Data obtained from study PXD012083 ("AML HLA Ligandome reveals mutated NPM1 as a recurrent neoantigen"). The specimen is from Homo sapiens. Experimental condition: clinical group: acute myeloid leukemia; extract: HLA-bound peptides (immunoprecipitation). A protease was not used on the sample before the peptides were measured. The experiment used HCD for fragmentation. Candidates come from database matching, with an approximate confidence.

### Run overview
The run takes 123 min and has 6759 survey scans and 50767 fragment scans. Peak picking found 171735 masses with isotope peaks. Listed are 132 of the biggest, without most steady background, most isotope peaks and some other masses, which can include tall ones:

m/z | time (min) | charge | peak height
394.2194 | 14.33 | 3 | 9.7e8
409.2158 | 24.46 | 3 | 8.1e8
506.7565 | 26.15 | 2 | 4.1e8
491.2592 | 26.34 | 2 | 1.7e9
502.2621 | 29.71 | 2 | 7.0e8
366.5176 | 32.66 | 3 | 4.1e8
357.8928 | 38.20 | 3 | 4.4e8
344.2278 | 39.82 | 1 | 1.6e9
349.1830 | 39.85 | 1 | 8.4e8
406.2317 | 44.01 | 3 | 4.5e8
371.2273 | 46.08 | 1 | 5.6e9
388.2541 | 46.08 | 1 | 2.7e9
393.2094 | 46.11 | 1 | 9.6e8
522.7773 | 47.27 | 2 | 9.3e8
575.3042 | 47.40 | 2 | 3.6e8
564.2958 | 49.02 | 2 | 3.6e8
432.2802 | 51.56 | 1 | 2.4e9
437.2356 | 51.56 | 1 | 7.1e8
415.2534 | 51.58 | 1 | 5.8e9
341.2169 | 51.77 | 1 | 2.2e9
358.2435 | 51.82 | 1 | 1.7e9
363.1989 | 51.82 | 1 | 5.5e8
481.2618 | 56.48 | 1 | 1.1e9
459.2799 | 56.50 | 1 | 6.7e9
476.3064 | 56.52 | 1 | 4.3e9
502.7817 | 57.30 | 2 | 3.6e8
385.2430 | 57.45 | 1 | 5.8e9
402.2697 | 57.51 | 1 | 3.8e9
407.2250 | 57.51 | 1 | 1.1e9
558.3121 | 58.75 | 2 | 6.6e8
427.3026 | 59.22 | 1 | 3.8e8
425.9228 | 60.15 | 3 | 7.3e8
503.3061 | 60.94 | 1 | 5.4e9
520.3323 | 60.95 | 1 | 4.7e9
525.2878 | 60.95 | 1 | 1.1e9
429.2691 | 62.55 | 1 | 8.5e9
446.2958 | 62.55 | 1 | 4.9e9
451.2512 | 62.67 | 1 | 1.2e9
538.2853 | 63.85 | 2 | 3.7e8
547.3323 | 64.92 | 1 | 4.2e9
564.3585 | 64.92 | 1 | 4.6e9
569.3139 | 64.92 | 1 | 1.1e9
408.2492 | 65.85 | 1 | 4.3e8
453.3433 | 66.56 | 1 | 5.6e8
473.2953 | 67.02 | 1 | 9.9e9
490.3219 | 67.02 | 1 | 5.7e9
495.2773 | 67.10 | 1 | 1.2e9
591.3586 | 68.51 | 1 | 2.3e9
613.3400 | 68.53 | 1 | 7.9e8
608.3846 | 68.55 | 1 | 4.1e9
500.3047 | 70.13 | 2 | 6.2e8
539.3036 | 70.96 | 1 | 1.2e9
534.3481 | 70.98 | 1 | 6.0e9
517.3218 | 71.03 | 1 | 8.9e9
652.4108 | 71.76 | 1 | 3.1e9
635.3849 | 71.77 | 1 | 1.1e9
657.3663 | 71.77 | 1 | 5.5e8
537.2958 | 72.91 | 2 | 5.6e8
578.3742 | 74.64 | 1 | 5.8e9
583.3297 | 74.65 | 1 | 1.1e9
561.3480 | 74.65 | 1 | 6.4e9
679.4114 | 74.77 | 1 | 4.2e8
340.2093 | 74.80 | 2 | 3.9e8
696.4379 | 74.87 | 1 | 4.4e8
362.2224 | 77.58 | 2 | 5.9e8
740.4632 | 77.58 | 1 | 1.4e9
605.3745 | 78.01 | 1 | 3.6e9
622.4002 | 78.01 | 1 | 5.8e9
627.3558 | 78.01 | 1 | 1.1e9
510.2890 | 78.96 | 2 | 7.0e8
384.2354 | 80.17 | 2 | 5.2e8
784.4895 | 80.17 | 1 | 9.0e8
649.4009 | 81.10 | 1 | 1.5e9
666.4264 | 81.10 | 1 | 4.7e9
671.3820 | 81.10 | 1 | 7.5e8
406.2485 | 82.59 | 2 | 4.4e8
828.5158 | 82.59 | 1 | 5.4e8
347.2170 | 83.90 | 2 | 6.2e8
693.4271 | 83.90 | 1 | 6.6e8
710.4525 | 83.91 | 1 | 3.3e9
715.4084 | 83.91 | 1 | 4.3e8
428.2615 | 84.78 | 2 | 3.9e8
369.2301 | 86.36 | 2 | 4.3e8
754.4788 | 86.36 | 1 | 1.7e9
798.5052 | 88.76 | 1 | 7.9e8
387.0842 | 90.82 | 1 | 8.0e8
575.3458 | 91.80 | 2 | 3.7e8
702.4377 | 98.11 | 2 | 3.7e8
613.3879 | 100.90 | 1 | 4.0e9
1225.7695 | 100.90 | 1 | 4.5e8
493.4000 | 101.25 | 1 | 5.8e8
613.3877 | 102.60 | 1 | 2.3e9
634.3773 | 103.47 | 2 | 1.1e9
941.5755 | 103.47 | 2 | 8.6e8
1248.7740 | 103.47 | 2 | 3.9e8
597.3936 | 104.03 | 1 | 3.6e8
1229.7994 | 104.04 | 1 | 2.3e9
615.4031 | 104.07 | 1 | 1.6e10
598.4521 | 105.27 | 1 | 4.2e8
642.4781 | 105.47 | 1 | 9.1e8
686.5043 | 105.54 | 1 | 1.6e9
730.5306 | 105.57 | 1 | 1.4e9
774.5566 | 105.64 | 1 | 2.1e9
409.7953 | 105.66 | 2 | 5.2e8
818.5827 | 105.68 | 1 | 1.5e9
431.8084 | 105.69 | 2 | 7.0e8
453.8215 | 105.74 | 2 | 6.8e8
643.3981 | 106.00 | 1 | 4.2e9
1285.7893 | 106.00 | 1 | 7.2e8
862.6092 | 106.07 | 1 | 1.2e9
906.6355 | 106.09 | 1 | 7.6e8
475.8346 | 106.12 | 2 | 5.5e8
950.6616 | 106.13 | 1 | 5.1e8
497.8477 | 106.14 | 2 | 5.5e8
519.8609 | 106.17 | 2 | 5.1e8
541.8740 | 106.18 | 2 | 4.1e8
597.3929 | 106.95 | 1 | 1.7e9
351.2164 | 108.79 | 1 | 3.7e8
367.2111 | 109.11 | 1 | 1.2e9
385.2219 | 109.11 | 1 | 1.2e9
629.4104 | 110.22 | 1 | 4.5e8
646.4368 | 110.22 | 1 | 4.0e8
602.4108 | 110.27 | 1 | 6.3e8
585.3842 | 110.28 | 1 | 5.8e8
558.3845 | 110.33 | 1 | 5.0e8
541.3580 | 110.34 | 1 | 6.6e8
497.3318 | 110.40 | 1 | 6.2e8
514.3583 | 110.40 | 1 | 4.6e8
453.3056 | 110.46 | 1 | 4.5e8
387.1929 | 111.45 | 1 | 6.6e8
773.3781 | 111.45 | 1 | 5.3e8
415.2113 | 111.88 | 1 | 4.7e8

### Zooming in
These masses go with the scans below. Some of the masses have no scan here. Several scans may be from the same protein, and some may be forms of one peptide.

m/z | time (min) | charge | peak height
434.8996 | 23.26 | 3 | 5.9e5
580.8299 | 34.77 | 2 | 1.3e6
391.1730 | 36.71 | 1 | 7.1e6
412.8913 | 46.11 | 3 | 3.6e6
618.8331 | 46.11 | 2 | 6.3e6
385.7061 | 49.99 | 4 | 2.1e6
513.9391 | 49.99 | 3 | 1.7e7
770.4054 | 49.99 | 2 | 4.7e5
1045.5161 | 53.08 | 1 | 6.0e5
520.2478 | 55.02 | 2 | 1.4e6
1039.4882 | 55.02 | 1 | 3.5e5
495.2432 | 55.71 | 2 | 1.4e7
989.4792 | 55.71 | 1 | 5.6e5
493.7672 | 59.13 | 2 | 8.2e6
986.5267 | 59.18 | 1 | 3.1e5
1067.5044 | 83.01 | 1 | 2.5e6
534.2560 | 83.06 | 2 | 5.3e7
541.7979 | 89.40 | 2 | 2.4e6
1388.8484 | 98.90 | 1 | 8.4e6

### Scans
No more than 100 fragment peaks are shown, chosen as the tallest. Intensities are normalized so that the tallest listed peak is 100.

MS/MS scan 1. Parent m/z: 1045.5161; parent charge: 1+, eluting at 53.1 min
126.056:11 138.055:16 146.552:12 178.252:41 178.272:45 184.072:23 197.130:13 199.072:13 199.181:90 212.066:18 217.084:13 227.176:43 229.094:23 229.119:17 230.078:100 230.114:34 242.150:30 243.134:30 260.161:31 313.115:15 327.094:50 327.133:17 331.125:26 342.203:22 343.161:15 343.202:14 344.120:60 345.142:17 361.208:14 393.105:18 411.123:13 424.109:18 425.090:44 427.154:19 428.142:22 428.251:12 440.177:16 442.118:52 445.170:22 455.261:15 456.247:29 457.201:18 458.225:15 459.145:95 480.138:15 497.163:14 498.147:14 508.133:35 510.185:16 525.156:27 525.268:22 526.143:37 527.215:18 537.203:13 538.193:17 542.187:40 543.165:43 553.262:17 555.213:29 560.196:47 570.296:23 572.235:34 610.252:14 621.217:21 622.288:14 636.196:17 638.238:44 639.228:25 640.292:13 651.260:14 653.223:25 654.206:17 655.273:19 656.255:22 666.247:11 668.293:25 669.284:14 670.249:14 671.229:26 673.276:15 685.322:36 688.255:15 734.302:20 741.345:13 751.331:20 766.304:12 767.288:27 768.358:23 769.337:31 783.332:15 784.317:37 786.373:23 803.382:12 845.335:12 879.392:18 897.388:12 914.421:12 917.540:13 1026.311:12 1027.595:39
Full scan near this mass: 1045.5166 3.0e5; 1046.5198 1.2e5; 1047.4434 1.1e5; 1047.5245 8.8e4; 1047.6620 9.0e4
Explained peaks: 260.16 [y2], 361.21 [y3], 227.18 [b2], 342.20 [b3], 456.25 [b4], 570.30 [b5], 685.32 [b6], 786.37 [b7], 914.42 [b8], 242.15 [y2-H2O], 343.20 [y3-H2O], 458.23 [y4-H2O], 553.26 [b5-NH3], 668.29 [b6-NH3], 768.36 [b7-H2O], 769.34 [b7-NH3], 897.39 [b8-NH3], 199.18 [a2], 428.25 [a4]
Hits:
1. IIDNNDTQL (confidence 99%)
From: C-Maf-inducing protein (CMIP, Q8IY22)

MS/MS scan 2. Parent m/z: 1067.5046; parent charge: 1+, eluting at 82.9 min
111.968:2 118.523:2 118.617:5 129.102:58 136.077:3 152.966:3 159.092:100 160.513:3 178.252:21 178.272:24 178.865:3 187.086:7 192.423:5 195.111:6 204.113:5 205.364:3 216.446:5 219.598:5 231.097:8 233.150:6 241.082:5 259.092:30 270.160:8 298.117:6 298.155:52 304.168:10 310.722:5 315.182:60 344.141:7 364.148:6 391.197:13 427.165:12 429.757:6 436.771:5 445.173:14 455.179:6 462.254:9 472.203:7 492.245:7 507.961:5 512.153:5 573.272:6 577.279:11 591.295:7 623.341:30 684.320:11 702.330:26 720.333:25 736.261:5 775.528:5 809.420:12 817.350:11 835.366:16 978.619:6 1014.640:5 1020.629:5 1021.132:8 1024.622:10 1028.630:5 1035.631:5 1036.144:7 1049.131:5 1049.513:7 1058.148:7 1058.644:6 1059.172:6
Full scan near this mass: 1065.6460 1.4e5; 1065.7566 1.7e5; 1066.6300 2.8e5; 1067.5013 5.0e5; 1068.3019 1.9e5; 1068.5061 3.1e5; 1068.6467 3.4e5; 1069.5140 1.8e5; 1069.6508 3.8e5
Explained peaks: 233.15 [y2], 623.34 [y5], 809.42 [y6], 259.09 [b2], 445.17 [b3], 573.27 [b4], 720.33 [b5], 835.37 [b6], 702.33 [b5-H2O], 817.35 [b6-H2O], 231.10 [a2], 364.15 [int FDT], 391.20 [int KFD], 462.25 [int WKF], 492.25 [int KFDT], 577.28 [int WKFD], 591.30 [int EWKF], 159.09 [immonium W]
Hits:
1. EEWKFDTL (confidence 99%)
From: Eukaryotic initiation factor 4A-III (EIF4A3, P38919)

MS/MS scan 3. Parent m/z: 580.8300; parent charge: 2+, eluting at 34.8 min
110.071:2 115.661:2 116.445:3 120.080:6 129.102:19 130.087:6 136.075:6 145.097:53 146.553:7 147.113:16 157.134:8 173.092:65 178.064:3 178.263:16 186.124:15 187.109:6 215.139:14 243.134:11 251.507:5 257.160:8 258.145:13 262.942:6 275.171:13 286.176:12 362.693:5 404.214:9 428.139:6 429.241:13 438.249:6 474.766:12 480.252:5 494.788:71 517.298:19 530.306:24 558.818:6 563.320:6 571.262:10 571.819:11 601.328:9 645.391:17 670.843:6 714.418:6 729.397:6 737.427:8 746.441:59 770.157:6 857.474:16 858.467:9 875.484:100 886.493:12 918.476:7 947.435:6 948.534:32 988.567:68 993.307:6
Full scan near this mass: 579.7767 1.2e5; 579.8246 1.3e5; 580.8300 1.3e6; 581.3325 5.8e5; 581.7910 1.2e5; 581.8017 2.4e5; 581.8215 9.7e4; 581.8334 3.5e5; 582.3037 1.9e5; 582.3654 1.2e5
Explained peaks: 147.11 [y1], 275.17 [y2], 404.21 [y3], 517.30 [y4], 645.39 [y5], 746.44 [y6], 875.48 [y7], 438.25 [y7²⁺], 988.57 [y8], 494.79 [y8²⁺], 530.31 [y9²⁺], 173.09 [b2], 286.18 [b3], 886.49 [b8], 129.10 [y1-H2O], 130.09 [y1-NH3], 257.16 [y2-H2O], 258.15 [y2-NH3], 857.47 [y7-H2O], 429.24 [y7-H2O²⁺], 145.10 [a2], 571.82 [prec-H2O²⁺], 215.14 [int IE-CO], 243.13 [int IE]
Hits:
1. TAIETKLEQK (confidence 99%)
From: Structural maintenance of chromosomes protein 1A (SMC1A, Q14683)

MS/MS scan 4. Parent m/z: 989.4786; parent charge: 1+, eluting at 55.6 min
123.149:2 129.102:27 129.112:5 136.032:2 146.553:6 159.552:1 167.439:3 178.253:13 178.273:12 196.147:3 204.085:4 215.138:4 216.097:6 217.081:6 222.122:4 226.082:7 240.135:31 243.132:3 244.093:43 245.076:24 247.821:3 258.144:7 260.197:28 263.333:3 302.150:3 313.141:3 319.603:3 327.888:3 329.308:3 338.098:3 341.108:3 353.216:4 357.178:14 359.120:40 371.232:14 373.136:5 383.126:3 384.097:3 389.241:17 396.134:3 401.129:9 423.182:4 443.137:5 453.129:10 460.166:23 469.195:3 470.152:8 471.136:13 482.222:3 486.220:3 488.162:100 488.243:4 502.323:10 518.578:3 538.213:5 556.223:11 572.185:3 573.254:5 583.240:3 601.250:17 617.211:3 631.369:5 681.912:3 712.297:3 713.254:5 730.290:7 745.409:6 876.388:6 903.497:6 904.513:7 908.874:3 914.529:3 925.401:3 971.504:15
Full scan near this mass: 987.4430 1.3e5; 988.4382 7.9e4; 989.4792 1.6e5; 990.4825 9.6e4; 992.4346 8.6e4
Explained peaks: 260.20 [y2], 389.24 [y3], 502.32 [y4], 631.37 [y5], 745.41 [y6], 245.08 [b2], 359.12 [b3], 488.16 [b4], 601.25 [b5], 730.29 [b6], 371.23 [y3-H2O], 470.15 [b4-H2O], 471.14 [b4-NH3], 583.24 [b5-H2O], 713.25 [b6-NH3], 217.08 [a2], 460.17 [a4], 573.25 [a5], 215.14 [int EI-CO], 216.10 [int EN-CO], 226.08 [int EN-H2O], 240.14 [int EK-H2O], 243.13 [int EI], 244.09 [int EN], 258.14 [int EK], 357.18 [int NEI], 373.14 [int ENE], 486.22 [int ENEI]
Hits:
1. DENEIEKL (confidence 99%)
From: Structural maintenance of chromosomes protein 1A (SMC1A, Q14683)

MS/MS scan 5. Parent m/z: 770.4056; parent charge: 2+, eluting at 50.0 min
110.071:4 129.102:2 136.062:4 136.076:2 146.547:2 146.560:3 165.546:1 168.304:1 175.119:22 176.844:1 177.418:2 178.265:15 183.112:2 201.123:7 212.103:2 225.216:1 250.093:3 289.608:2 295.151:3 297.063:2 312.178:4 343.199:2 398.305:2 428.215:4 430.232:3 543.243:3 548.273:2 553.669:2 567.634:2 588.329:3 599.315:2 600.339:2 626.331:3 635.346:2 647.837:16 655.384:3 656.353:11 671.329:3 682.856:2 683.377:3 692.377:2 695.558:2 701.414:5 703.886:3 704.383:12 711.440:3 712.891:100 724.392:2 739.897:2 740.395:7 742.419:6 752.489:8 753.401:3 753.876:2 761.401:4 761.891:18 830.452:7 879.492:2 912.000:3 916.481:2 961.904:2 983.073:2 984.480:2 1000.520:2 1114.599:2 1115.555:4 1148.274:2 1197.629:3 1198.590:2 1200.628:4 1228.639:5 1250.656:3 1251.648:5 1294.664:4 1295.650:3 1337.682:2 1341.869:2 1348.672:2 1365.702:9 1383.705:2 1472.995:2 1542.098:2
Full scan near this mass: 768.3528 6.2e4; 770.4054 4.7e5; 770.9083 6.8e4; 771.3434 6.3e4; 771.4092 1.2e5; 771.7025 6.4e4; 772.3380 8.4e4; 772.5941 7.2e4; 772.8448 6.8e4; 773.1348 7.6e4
Explained peaks: 175.12 [y1], 312.18 [y2], 588.33 [y4], 701.41 [y5], 830.45 [y6], 656.35 [y10²⁺], 712.89 [y11²⁺], 1115.56 [b9], 1228.64 [b10], 1365.70 [b11], 295.15 [y2-NH3], 1197.63 [y9-NH3], 599.32 [y9-NH3²⁺], 1294.66 [y10-NH3], 647.84 [y10-NH3²⁺], 703.89 [y11-H2O²⁺], 704.38 [y11-NH3²⁺], 1348.67 [b11-NH3], 201.12 [a2], 761.40 [prec-H2O²⁺], 761.89 [prec-NH3²⁺], 212.10 [int PN], 110.07 [immonium H], 136.08 [immonium Y]
Hits:
1. DLPNNRELYIHR (confidence 99%)
From: Eukaryotic initiation factor 4A-III (EIF4A3, P38919)

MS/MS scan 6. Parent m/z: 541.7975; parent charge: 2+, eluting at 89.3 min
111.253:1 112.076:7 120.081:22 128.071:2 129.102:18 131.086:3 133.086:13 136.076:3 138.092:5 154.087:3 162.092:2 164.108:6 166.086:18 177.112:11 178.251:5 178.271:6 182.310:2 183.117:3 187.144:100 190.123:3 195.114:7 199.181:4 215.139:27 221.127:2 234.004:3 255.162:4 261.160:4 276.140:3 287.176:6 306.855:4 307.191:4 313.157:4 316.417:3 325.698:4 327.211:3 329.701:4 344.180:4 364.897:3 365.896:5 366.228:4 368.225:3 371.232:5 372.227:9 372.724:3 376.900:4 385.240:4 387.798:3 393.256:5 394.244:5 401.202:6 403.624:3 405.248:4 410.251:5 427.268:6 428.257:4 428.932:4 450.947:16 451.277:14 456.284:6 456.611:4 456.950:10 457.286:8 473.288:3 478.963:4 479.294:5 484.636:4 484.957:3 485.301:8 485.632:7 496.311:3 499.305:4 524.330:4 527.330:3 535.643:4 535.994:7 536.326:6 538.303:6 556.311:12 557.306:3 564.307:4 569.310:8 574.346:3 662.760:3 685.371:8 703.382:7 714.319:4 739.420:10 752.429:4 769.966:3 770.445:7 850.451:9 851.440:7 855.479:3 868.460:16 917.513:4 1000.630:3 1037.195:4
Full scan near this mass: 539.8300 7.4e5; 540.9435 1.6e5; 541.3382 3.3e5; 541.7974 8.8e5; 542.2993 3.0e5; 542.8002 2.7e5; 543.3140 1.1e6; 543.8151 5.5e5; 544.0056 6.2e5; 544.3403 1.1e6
Explained peaks: 166.09 [y1], 313.16 [y2], 569.31 [y4], 739.42 [y6], 868.46 [y7], 215.14 [b2], 344.18 [b3], 401.20 [b4], 770.45 [b7], 917.51 [b8], 850.45 [y7-H2O], 851.44 [y7-NH3], 752.43 [b7-H2O], 187.14 [a2], 427.27 [int GIKQ], 120.08 [immonium F]
Hits:
1. TLEGIKQFF (confidence 99%)
From: Eukaryotic initiation factor 4A-III (EIF4A3, P38919)

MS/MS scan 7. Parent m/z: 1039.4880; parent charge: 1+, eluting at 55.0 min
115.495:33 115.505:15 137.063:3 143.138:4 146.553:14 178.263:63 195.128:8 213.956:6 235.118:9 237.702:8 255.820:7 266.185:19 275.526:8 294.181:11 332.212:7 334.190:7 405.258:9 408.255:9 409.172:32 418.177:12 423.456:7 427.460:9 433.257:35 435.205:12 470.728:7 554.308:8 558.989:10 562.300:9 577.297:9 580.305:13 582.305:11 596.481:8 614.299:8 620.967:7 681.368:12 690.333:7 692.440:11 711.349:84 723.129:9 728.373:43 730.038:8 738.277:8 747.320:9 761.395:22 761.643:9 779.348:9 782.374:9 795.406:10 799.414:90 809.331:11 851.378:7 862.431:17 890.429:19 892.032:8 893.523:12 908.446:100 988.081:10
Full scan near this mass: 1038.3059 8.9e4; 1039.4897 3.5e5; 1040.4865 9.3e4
Explained peaks: 435.21 [y3], 728.37 [y6], 799.41 [y7], 409.17 [b4], 761.40 [b7], 890.43 [b8], 614.30 [y5-NH3], 711.35 [y6-NH3], 782.37 [y7-NH3], 294.18 [int PPV]
Hits:
1. (-17.03)-QEAPPVREM (confidence 99%)
From: Leucine-rich repeat-containing protein 27 (LRRC27, Q9C0I9)

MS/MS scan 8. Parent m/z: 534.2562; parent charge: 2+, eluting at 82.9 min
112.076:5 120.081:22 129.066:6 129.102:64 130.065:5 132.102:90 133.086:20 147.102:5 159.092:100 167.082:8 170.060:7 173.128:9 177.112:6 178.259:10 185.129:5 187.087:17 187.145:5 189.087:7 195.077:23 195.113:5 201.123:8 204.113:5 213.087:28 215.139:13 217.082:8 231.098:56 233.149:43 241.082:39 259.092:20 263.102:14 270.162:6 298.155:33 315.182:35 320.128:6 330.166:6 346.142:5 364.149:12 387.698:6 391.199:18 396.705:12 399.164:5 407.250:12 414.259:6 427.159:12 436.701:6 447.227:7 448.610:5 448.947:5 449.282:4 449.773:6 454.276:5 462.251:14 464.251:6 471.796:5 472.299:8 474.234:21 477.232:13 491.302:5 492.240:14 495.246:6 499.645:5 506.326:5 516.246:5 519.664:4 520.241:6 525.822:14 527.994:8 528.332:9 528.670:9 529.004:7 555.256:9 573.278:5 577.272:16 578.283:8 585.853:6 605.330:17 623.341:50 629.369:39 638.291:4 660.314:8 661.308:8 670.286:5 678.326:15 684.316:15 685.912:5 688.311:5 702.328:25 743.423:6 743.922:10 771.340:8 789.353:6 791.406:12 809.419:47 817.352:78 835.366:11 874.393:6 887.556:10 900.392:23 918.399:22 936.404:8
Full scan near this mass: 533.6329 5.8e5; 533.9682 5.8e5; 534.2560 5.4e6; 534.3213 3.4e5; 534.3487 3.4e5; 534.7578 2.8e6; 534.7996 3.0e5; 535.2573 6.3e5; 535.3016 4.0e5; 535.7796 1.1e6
The same neutral mass as scan 2, at another charge and at about the same time. The peaks in common include that scan's b2, b6, y2, y5 and y6.
Explained peaks: 132.10 [y1], 233.15 [y2], 495.25 [y4], 623.34 [y5], 809.42 [y6], 259.09 [b2], 835.37 [b6], 936.40 [b7], 215.14 [y2-H2O], 330.17 [y3-H2O], 477.23 [y4-H2O], 605.33 [y5-H2O], 791.41 [y6-H2O], 396.71 [y6-NH3²⁺], 241.08 [b2-H2O], 427.16 [b3-H2O], 555.26 [b4-H2O], 702.33 [b5-H2O], 817.35 [b6-H2O], 918.40 [b7-H2O], 231.10 [a2], 189.09 [int DT-CO], 217.08 [int DT], 263.10 [int FD], 315.18 [int WK], 346.14 [int FDT-H2O], 364.15 [int FDT], 391.20 [int KFD], 462.25 [int WKF], 120.08 [immonium F], 159.09 [immonium W]
Hits:
1. EEWKFDTL (confidence 99%)
From: Eukaryotic initiation factor 4A-III (EIF4A3, P38919)

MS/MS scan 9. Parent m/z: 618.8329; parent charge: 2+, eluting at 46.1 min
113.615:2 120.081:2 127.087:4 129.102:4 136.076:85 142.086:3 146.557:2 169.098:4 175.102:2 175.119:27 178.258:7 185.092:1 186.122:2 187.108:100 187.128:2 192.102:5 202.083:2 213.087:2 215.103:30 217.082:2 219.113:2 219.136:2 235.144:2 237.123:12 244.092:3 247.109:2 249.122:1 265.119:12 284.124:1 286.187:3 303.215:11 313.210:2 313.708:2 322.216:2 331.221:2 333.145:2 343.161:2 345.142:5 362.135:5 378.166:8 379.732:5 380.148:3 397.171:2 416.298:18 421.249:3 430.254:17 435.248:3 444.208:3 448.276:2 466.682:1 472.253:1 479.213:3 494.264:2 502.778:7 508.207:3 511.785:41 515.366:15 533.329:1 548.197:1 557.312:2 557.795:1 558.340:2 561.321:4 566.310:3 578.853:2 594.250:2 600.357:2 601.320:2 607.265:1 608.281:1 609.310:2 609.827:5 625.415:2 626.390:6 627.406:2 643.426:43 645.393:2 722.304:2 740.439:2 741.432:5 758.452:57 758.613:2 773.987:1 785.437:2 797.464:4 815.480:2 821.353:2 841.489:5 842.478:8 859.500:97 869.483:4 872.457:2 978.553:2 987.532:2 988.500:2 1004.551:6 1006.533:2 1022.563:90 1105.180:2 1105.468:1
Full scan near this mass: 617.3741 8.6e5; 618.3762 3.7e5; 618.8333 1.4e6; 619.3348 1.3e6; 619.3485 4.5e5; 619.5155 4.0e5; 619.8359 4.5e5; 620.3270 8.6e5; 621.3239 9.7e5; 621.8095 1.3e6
Explained peaks: 175.12 [y1], 303.22 [y2], 416.30 [y3], 515.37 [y4], 643.43 [y5], 322.22 [y5²⁺], 758.45 [y6], 379.73 [y6²⁺], 859.50 [y7], 430.25 [y7²⁺], 1022.56 [y8], 511.79 [y8²⁺], 561.32 [y9²⁺], 215.10 [b2], 378.17 [b3], 479.21 [b4], 722.30 [b6], 286.19 [y2-NH3], 740.44 [y6-H2O], 741.43 [y6-NH3], 841.49 [y7-H2O], 842.48 [y7-NH3], 421.25 [y7-H2O²⁺], 1004.55 [y8-H2O], 502.78 [y8-H2O²⁺], 187.11 [a2], 609.83 [prec-H2O²⁺], 217.08 [int TD], 237.12 [int YT-CO], 244.09 [int DQ], 247.11 [int YT-H2O], 265.12 [int YT], 343.16 [int DQV], 345.14 [int TDQ], 362.14 [int YTD-H2O], 380.15 [int YTD], 444.21 [int TDQV], 508.21 [int YTDQ], 136.08 [immonium Y]
Hits:
1. DVYTDQVIKR (confidence 99%)
From: Integrator complex subunit 8 (INTS8, Q75QN2)

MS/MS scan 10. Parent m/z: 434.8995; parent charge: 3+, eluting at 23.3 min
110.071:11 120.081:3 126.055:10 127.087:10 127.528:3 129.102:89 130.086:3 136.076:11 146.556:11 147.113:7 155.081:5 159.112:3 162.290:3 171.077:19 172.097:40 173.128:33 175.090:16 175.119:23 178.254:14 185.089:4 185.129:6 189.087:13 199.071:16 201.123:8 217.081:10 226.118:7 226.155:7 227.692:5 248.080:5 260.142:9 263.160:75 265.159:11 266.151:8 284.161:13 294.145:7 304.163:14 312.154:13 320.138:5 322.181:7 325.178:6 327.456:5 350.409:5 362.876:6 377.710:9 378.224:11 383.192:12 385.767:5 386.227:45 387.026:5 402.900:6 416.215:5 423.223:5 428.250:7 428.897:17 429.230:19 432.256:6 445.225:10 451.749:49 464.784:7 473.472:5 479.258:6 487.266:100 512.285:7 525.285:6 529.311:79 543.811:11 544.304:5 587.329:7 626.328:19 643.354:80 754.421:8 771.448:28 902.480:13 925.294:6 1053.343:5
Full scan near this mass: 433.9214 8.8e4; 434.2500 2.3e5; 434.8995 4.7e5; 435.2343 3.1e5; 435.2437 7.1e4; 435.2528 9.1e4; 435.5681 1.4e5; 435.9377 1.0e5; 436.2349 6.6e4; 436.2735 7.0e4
Explained peaks: 175.12 [y1], 304.16 [y2], 432.26 [y3], 529.31 [y4], 265.16 [y4²⁺], 643.35 [y5], 322.18 [y5²⁺], 771.45 [y6], 386.23 [y6²⁺], 902.48 [y7], 451.75 [y7²⁺], 487.27 [y8²⁺], 325.18 [y8³⁺], 543.81 [y9²⁺], 362.88 [y9³⁺], 587.33 [y10²⁺], 217.08 [b2], 512.29 [y4-NH3], 626.33 [y5-NH3], 754.42 [y6-NH3], 377.71 [y6-NH3²⁺], 199.07 [b2-H2O], 312.15 [b3-H2O], 383.19 [b4-H2O], 189.09 [a2], 428.90 [prec-H2O³⁺], 429.23 [prec-NH3³⁺], 173.13 [int SI-CO], 185.13 [int IA], 201.12 [int SI], 226.16 [int PK], 260.14 [int MK], 445.23 [int AMKN]
Hits:
1. ESIAMKNPKER (confidence 99%)
From: Structural maintenance of chromosomes protein 1A (SMC1A, Q14683)

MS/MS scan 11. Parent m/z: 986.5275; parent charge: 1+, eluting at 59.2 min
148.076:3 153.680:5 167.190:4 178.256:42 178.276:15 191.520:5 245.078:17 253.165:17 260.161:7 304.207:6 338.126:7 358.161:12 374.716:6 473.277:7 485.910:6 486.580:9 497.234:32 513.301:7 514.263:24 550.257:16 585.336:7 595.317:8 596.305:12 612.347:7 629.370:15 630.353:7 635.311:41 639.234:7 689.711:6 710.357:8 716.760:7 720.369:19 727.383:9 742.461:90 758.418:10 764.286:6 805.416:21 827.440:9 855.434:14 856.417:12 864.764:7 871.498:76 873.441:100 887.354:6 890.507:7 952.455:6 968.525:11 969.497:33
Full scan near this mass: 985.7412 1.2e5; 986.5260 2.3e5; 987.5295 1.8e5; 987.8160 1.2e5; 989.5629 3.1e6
Explained peaks: 260.16 [y2], 473.28 [y4], 629.37 [y5], 742.46 [y6], 871.50 [y7], 245.08 [b2], 358.16 [b3], 514.26 [b4], 727.38 [b6], 855.43 [b7], 612.35 [y5-NH3], 497.23 [b4-NH3], 595.32 [b5-H2O], 596.31 [b5-NH3], 710.36 [b6-NH3], 827.44 [a7], 968.53 [prec-H2O], 969.50 [prec-NH3]
Hits:
1. DELRVNQL (confidence 99%)
From: GDP-Man:Man(3)GlcNAc(2)-PP-Dol alpha-1,2-mannosyltransferase (ALG11, Q2TAA5)

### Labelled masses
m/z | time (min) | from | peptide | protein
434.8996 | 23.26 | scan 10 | ESIAMKNPKER | SMC1A
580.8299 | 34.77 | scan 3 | TAIETKLEQK | SMC1A
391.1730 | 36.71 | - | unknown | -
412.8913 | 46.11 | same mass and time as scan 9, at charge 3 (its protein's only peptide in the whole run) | DVYTDQVIKR | INTS8 (rests on one peptide)
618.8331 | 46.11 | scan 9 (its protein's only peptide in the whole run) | DVYTDQVIKR | INTS8 (rests on one peptide)
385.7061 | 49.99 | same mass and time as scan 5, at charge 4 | DLPNNRELYIHR | EIF4A3
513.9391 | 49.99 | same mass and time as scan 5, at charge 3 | DLPNNRELYIHR | EIF4A3
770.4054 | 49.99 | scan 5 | DLPNNRELYIHR | EIF4A3
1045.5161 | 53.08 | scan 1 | IIDNNDTQL | CMIP
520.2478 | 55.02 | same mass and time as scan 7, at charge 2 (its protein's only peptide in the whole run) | (-17.03)-QEAPPVREM | LRRC27 (rests on one peptide)
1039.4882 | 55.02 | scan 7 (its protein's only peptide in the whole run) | (-17.03)-QEAPPVREM | LRRC27 (rests on one peptide)
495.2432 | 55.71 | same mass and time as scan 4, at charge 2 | DENEIEKL | SMC1A
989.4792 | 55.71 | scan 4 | DENEIEKL | SMC1A
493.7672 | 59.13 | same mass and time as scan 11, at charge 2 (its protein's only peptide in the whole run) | DELRVNQL | ALG11 (rests on one peptide)
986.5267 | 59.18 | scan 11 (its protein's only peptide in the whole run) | DELRVNQL | ALG11 (rests on one peptide)
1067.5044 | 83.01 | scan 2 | EEWKFDTL | EIF4A3
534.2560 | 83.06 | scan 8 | EEWKFDTL | EIF4A3
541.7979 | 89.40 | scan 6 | TLEGIKQFF | EIF4A3
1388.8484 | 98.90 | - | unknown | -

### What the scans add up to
- Scans 2, 5, 6 and 8: 3 peptides of Eukaryotic initiation factor 4A-III (EIF4A3, P38919). These scans cover residues 247-255, 261-268 and 353-364 of its 411 residues.
- Scans 3, 4 and 10: 3 peptides of Structural maintenance of chromosomes protein 1A (SMC1A, Q14683). These scans cover residues 141-151, 845-852 and 913-922 of its 1233 residues.